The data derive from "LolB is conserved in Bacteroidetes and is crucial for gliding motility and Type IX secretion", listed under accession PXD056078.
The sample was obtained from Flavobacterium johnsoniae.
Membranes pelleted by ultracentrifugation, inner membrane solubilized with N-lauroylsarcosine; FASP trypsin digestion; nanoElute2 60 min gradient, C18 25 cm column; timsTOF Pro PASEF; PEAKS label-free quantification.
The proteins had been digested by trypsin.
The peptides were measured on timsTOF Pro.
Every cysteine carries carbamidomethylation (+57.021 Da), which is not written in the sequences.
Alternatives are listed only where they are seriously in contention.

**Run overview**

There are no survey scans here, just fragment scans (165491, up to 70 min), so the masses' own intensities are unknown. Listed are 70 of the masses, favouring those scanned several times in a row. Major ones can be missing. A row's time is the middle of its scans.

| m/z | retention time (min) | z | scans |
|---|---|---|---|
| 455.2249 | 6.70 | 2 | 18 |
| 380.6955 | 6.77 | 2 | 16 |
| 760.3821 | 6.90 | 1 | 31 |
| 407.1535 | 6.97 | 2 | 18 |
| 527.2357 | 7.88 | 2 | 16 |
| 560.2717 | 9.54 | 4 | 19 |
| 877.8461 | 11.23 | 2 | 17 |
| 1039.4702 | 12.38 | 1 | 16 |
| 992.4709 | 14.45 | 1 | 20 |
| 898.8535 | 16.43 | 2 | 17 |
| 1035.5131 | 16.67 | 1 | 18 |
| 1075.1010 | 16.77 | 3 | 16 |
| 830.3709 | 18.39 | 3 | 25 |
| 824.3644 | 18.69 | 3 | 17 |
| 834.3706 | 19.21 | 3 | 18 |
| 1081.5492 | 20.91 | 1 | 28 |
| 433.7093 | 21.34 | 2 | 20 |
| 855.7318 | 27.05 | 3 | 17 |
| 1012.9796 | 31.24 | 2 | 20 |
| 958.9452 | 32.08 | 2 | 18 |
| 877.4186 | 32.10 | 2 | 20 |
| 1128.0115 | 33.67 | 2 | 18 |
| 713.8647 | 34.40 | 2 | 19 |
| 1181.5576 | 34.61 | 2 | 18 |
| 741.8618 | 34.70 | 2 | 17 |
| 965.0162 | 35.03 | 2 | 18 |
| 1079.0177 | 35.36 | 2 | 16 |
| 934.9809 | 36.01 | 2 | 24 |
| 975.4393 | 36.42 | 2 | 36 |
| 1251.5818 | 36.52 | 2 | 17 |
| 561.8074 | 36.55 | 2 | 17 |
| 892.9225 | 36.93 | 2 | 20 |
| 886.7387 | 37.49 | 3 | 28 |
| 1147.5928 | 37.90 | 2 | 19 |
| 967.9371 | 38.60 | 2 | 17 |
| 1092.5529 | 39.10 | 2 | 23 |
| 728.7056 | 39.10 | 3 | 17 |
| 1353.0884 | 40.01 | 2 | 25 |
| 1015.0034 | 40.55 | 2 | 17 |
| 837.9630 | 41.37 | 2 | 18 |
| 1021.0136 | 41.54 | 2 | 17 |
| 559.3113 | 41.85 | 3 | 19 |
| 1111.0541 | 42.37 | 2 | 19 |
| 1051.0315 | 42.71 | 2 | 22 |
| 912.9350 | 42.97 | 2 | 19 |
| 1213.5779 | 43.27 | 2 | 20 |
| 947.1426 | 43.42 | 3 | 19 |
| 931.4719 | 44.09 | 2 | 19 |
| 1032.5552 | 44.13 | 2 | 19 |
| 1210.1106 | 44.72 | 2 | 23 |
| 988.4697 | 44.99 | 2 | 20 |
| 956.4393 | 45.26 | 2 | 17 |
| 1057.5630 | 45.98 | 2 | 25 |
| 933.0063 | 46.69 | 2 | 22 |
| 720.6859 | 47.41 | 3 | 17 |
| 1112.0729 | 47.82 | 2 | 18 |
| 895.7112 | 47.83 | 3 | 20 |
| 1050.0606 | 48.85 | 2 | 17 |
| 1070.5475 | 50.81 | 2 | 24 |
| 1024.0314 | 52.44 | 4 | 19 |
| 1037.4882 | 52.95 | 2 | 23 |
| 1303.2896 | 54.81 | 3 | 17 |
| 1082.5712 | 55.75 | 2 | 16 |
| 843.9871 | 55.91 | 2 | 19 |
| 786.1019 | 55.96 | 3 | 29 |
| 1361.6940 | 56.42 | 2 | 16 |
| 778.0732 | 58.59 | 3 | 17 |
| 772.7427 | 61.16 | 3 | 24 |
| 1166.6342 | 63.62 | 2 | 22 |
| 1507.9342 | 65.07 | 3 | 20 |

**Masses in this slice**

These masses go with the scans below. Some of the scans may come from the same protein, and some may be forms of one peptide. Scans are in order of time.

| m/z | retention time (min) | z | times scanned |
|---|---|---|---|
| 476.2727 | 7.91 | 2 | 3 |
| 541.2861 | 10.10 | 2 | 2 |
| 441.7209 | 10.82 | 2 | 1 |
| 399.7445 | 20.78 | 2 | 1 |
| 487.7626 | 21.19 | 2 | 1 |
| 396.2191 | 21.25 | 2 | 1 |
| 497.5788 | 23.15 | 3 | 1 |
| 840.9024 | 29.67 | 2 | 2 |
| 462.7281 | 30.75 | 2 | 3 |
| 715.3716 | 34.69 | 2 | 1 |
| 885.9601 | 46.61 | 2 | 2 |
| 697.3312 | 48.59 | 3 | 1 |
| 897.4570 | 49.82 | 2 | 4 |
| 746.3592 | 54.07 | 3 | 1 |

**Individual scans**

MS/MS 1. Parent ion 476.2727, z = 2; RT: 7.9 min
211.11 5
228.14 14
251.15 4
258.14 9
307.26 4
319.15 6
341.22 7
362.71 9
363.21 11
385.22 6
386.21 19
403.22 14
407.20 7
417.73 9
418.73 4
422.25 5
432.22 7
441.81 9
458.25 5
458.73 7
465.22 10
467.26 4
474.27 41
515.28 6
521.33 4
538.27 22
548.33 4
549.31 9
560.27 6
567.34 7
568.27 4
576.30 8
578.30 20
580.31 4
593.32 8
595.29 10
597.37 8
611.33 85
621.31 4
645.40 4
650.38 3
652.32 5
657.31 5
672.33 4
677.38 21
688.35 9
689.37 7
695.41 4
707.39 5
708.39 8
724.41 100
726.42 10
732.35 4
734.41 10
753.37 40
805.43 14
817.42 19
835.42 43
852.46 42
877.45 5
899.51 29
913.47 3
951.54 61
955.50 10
Interpreted peaks: y3 +QQK 403.22 | y4 +A 474.27 | y5 +H 611.33 | y6 +I 724.41 | y6++ 362.71 | y7 +Q 852.46 | b2 +VQ 228.14 | b3 +I 341.22 | b5 +HA 549.31 | b6 +Q 677.38 | b7 +Q 805.43 | y2-NH3 258.14 | y3-H2O 385.22 | y6-NH3 707.39 | b2-NH3 211.11 | p-H2O++ 467.26 | p 951.54 | int(IH) 251.15 | int(HAQQ) 465.22
Top candidate: VQIHAQQK, probability 0.99
From: Polyribonucleotide nucleotidyltransferase (pnp, A5FJZ1)

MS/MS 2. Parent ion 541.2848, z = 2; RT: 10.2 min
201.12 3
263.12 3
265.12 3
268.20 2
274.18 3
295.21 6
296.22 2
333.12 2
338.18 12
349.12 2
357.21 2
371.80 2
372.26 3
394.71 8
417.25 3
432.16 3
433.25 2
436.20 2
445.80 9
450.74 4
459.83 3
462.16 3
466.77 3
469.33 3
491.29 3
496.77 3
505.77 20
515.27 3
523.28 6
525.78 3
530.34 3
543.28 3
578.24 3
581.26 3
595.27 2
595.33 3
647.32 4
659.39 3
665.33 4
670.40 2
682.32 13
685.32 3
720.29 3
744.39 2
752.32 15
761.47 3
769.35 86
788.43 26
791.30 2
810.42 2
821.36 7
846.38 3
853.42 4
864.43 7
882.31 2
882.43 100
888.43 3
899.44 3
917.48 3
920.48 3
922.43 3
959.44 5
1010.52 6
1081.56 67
Interpreted peaks: y2 +YR 338.18 | y4 +QE 595.27 | y5 +S 682.32 | y6 +S 769.35 | y7 +L 882.43 | y8 +K 1010.52 | y8++ 505.77 | b7 744.39 | y6-NH3 752.32 | y7-H2O 864.43 | y8-H2O++ 496.77 | b3-H2O 295.21 | p 1081.56
Top candidate: AKLSSQEYR, probability 0.99
From: Polyribonucleotide nucleotidyltransferase (pnp, A5FJZ1)

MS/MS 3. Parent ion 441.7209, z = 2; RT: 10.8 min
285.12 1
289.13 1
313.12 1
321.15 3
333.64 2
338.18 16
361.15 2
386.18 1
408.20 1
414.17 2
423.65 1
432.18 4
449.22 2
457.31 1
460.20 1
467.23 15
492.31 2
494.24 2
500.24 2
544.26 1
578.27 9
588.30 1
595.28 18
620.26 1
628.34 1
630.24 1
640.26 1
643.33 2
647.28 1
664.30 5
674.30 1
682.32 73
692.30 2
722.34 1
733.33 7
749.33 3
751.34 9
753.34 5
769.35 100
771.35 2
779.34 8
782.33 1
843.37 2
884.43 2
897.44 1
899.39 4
Against scan 2, this peptide measures about 199.13 Da lighter. Recurring here: that scan's y2, y4, y5 and y6.
Interpreted peaks: y2 +YR 338.18 | y3 +E 467.23 | y4 +Q 595.28 | y5 +S 682.32 | y6 +S 769.35 | y2-NH3 321.15 | y3-H2O 449.22 | y5-H2O 664.30 | y6-H2O 751.34
Top candidate: LSSQEYR, probability 0.99
From: Polyribonucleotide nucleotidyltransferase (pnp, A5FJZ1)

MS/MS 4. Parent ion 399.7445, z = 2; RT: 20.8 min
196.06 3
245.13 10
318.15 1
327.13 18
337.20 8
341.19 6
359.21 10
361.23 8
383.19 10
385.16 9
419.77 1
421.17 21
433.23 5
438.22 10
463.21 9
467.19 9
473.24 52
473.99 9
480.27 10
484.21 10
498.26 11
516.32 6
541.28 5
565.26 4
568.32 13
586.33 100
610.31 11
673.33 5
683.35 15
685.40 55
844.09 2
Interpreted peaks: y3 +PSR 359.21 | y4 +N 473.24 | y5 +I 586.33 | y6 +V 685.40 | y3-H2O 341.19 | y5-H2O 568.32
Top candidate: LVINPSR, probability 0.99
From: Polyribonucleotide nucleotidyltransferase (pnp, A5FJZ1)

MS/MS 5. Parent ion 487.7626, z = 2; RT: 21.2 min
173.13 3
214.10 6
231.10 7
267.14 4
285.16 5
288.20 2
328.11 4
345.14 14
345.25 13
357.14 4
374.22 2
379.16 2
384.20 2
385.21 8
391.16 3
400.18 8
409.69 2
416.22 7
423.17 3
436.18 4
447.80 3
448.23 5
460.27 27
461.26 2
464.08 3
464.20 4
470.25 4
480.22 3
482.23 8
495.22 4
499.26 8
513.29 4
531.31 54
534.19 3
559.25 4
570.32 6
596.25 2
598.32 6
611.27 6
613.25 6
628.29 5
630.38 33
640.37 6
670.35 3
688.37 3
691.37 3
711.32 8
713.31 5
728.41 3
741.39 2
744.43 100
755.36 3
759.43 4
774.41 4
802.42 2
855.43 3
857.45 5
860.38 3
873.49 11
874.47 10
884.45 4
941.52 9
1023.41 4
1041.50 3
Interpreted peaks: y3 +VVK 345.25 | y4 +D 460.27 | y5 +A 531.31 | y6 +V 630.38 | y7 +N 744.43 | b2 +TE 231.10 | b3 +N 345.14 | b3-NH3 328.11 | b6-NH3 613.25 | int(NVA) 285.16
Top candidate: TENVADVVK, probability 0.99
From: Polyribonucleotide nucleotidyltransferase (pnp, A5FJZ1)

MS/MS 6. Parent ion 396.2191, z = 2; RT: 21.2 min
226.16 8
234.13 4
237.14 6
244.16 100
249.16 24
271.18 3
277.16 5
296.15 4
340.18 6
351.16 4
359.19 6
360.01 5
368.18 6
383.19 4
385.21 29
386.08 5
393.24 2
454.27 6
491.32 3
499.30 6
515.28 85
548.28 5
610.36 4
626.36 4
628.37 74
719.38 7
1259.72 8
Interpreted peaks: y2 +PK 244.16 | y3 +D 359.19 | y5 +GV 515.28 | y6 +L 628.37 | b2 +YL 277.16 | b5 +GVD 548.28 | y2-H2O 226.16 | y6-H2O 610.36 | a2 249.16
Top candidate: YLGVDPK, probability 0.98
From: Polyribonucleotide nucleotidyltransferase (pnp, A5FJZ1)

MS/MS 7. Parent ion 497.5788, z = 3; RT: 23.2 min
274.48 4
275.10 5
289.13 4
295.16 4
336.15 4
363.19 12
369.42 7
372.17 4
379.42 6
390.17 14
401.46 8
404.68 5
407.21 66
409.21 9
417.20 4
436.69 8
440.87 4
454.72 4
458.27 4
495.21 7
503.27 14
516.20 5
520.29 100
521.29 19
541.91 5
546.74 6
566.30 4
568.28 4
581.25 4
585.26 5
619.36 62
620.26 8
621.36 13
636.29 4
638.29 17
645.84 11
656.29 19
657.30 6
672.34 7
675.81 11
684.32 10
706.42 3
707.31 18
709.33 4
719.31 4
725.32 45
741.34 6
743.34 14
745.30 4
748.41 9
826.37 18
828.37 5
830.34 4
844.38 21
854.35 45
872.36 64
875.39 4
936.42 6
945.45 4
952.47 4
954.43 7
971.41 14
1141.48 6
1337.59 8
Interpreted peaks: y3 +TMR 407.21 | y4 +L 520.29 | y5 +V 619.36 | y6 +E 748.41 | y11++ 645.84 | b6 656.29 | b7 +S 743.34 | b7++ 372.17 | b8 +E 872.36 | b8++ 436.69 | y2-NH3 289.13 | y3-NH3 390.17 | y4-NH3 503.27 | y7-H2O++ 409.21 | y12-H2O++ 672.34 | b6-H2O 638.29 | b7-H2O 725.32 | b8-H2O 854.35 | b9-NH3 954.43 | a8 844.38 | int(PSDSE) 516.20
Top candidate: EARPSDSEVLTMR, probability 0.99
From: Polyribonucleotide nucleotidyltransferase (pnp, A5FJZ1)

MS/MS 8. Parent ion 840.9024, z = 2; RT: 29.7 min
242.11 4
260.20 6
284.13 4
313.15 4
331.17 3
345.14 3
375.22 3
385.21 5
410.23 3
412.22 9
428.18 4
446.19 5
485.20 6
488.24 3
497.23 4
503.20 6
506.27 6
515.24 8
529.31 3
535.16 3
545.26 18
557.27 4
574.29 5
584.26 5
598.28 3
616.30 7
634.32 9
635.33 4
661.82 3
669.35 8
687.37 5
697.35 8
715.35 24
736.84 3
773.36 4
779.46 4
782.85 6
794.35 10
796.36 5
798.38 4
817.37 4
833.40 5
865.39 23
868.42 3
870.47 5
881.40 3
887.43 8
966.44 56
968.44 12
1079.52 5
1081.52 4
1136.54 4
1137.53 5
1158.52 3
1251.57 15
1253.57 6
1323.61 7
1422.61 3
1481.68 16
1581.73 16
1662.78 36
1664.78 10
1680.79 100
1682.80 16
Interpreted peaks: y2 +IK 260.20 | y3 +D 375.22 | y4 +M 506.27 | y5 +Q 634.32 | y6 +C 794.35 | y7 +A 865.39 | y8 +T 966.44 | y9 +I 1079.52 | y10 +G 1136.54 | y11 +D 1251.57 | y12++ +A 661.82 | y15 +TGT 1581.73 | b6 545.26 | b8 +GI 715.35 | b10 +TA 887.43 | y15-NH3++ 782.85 | b5-H2O 412.22 | b7-H2O 584.26 | b8-H2O 697.35 | b12-NH3 1158.52 | p 1680.79 | int(GTAD) 345.14 | int(CQMD) 535.16
Top candidate: VTGTADGITACQMDIK, probability 0.99
From: Polyribonucleotide nucleotidyltransferase (pnp, A5FJZ1)

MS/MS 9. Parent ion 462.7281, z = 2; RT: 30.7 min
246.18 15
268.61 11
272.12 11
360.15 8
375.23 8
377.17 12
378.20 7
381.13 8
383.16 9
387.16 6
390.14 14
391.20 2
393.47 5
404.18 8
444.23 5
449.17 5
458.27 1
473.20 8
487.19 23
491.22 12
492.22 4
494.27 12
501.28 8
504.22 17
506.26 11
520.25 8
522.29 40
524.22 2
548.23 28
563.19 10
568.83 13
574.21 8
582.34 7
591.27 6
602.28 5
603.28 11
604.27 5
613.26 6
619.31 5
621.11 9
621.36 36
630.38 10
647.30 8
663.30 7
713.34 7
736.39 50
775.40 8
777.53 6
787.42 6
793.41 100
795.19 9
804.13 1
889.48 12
Interpreted peaks: y2 +VK 246.18 | y3 +E 375.23 | y4 +F 522.29 | y5 +V 621.36 | y6 +D 736.39 | y7 +G 793.41 | y7-H2O 775.40
Top candidate: MGDVFEVK, probability 0.99
From: Polyribonucleotide nucleotidyltransferase (pnp, A5FJZ1)

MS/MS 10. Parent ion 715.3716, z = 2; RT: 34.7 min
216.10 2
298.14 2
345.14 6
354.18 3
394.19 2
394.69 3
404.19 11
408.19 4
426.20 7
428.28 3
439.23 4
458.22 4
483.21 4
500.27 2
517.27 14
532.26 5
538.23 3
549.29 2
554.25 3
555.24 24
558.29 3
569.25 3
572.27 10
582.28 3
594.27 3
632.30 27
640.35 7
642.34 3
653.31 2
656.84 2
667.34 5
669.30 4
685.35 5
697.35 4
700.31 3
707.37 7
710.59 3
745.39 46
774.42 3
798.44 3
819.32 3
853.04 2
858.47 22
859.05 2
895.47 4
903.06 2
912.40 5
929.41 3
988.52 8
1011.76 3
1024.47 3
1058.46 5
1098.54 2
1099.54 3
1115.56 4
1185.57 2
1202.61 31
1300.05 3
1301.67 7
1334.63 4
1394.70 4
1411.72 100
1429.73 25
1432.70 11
Interpreted peaks: y4 404.19 | y5 +L 517.27 | y6 +D 632.30 | y7 +I 745.39 | y8 +I 858.47 | y10 +QE 1115.56 | y10++ 558.29 | y11 +S 1202.61 | y12 +V 1301.67 | b5 572.27 | b6 +I 685.35 | b7 +I 798.44 | y10-NH3 1098.54 | y10-H2O++ 549.29 | y11-NH3 1185.57 | y12-H2O++ 642.34 | b3-NH3 298.14 | b4-NH3 426.20 | b5-H2O 554.25 | b5-NH3 555.24 | b6-H2O 667.34 | p 1429.73 | int(SQ) 216.10 | int(SQE) 345.14 | y10-NH3 isotope 1099.54
Top candidate: QVSQEIIDLGDGR, probability 0.99
From: Polyribonucleotide nucleotidyltransferase (pnp, A5FJZ1)

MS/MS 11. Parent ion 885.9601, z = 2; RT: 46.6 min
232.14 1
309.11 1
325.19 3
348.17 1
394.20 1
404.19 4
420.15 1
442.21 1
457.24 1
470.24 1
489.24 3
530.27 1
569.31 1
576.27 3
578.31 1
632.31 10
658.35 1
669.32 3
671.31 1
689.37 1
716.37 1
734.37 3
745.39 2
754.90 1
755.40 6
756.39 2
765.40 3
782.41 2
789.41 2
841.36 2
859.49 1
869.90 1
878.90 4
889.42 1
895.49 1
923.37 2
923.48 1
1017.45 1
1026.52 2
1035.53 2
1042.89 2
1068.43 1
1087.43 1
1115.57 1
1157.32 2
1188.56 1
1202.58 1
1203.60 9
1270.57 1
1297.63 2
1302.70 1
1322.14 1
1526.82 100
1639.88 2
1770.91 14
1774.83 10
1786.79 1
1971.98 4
Compared with scan 10, this peptide measures about 341.18 Da heavier. Shared peaks include scan 10's y4, y6, y7, y10 and y11. Shifted by that mass: scan 10's b6 to 1026.52 (b9 here).
Interpreted peaks: y2 +GR 232.14 | y4 +GD 404.19 | y6 +DL 632.31 | y7 +I 745.39 | y10 +QEI 1115.57 | y11 +S 1202.58 | y15 1639.88 | b4 470.24 | b5 +V 569.31 | b9 1026.52 | y14-H2O++ 754.90 | p 1770.91
Top candidate: MIPQVSQEIIDLGDGR, probability 0.90
From: Polyribonucleotide nucleotidyltransferase (pnp, A5FJZ1)

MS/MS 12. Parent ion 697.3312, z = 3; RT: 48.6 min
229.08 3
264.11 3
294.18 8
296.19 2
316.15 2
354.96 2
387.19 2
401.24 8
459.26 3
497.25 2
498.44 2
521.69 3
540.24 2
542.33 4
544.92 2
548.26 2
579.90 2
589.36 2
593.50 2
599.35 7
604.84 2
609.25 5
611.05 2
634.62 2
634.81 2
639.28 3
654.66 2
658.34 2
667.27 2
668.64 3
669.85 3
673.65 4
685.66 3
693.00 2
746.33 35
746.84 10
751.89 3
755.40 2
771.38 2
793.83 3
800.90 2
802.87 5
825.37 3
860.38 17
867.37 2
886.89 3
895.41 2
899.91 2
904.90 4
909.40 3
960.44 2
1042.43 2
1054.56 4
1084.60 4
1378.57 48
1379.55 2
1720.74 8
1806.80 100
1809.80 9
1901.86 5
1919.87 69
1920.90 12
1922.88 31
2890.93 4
Interpreted peaks: y2 +FK 294.18 | y4 +MD 540.24 | y7 +LGD 825.37 | y12 1378.57 | y13++ +L 746.33 | y14++ +I 802.87 | y15++ +D 860.38 | y16 +S 1806.80 | y17 +L 1919.87 | y17++ 960.44 | y18+++ +V 673.65 | b6 599.35 | y17-H2O 1901.86 | int(LSD) 316.15
Top candidate: AVLSDILGDEDHLGDMDFK, probability 0.99
From: Polyribonucleotide nucleotidyltransferase (pnp, A5FJZ1)

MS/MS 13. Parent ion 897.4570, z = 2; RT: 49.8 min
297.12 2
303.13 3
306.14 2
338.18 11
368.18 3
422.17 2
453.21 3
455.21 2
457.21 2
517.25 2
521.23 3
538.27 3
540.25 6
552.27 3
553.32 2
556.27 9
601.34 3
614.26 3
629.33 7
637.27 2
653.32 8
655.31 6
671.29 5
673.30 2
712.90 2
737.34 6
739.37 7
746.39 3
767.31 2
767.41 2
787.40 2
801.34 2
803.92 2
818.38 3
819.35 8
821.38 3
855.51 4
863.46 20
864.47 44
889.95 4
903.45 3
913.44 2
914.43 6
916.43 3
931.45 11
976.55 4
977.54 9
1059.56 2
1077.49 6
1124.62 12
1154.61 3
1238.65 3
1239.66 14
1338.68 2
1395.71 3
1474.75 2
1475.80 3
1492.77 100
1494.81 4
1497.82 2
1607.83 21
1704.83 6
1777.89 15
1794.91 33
Interpreted peaks: y2 +YR 338.18 | y3 +D 453.21 | y4 +V 552.27 | y5 +T 653.32 | y7 +PL 863.46 | y8 +L 976.55 | y10 +DF 1238.65 | y13++ +PGV 746.39 | b3 +TSN 303.13 | b5 +PG 457.21 | b6 +V 556.27 | b7 +D 671.29 | b8 +F 818.38 | b9 +L 931.45 | y9-H2O++ 553.32 | y13-NH3 1474.75 | b6-H2O 538.27 | b8-NH3 801.34 | b9-H2O 913.44 | b9-NH3 914.43 | a9 903.45 | int(PGVDFL) 629.33
Top candidate: TSNPGVDFLPLTVDYR, probability 0.99
From: Polyribonucleotide nucleotidyltransferase (pnp, A5FJZ1)

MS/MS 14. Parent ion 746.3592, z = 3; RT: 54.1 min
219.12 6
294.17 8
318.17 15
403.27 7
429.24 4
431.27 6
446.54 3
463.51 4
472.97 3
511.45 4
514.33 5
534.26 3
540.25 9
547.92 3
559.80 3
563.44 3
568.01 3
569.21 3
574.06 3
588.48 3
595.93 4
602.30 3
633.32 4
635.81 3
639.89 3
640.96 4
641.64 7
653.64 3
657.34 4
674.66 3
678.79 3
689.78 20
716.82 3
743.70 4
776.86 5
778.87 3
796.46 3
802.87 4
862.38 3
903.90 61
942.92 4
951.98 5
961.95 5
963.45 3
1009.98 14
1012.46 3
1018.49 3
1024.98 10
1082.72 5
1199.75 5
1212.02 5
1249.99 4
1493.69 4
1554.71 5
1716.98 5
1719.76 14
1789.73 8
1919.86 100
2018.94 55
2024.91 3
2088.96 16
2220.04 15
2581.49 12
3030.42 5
Against scan 12, this peptide measures about 147.08 Da heavier. Recurring here: scan 12's y4, y14++ and y17.
Interpreted peaks: y4 540.25 | y12++ 689.78 | y14++ +IL 802.87 | y15 +D 1719.76 | y16++ +S 903.90 | y17 +L 1919.86 | y18 +V 2018.94 | y18++ 1009.98 | b2 +FA 219.12 | b4 +VL 431.27 | b6 +SD 633.32 | b18-H2O++ 963.45 | a4 403.27 | int(LSDI) 429.24
Top candidate: FAVLSDILGDEDHLGDMDFK, probability 0.90
From: Polyribonucleotide nucleotidyltransferase (pnp, A5FJZ1)

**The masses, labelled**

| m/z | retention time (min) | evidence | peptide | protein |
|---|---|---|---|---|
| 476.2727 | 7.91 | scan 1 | VQIHAQQK | pnp |
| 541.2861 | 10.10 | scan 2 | AKLSSQEYR | pnp |
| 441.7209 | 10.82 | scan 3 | LSSQEYR | pnp |
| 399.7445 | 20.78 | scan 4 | LVINPSR | pnp |
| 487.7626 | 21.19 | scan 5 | TENVADVVK | pnp |
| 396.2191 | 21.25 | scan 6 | YLGVDPK | pnp |
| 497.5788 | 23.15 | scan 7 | EARPSDSEVLTMR | pnp |
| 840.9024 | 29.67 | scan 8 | VTGTADGITACQMDIK | pnp |
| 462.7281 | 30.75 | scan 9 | MGDVFEVK | pnp |
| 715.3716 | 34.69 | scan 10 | QVSQEIIDLGDGR | pnp |
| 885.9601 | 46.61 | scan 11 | MIPQVSQEIIDLGDGR | pnp |
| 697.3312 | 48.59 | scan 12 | AVLSDILGDEDHLGDMDFK | pnp |
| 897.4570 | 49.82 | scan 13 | TSNPGVDFLPLTVDYR | pnp |
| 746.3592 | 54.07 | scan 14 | FAVLSDILGDEDHLGDMDFK | pnp |

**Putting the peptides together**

- Scans 1, 2, 3, 4, 5, 6, 7, 8, 9, 10, 11, 12, 13 and 14: 14 peptides of Polyribonucleotide nucleotidyltransferase (pnp, A5FJZ1). These scans cover residues 1-16, 51-66, 83-95, 163-169, 216-223, 226-234, 480-515 and 669-692 of its 714 residues.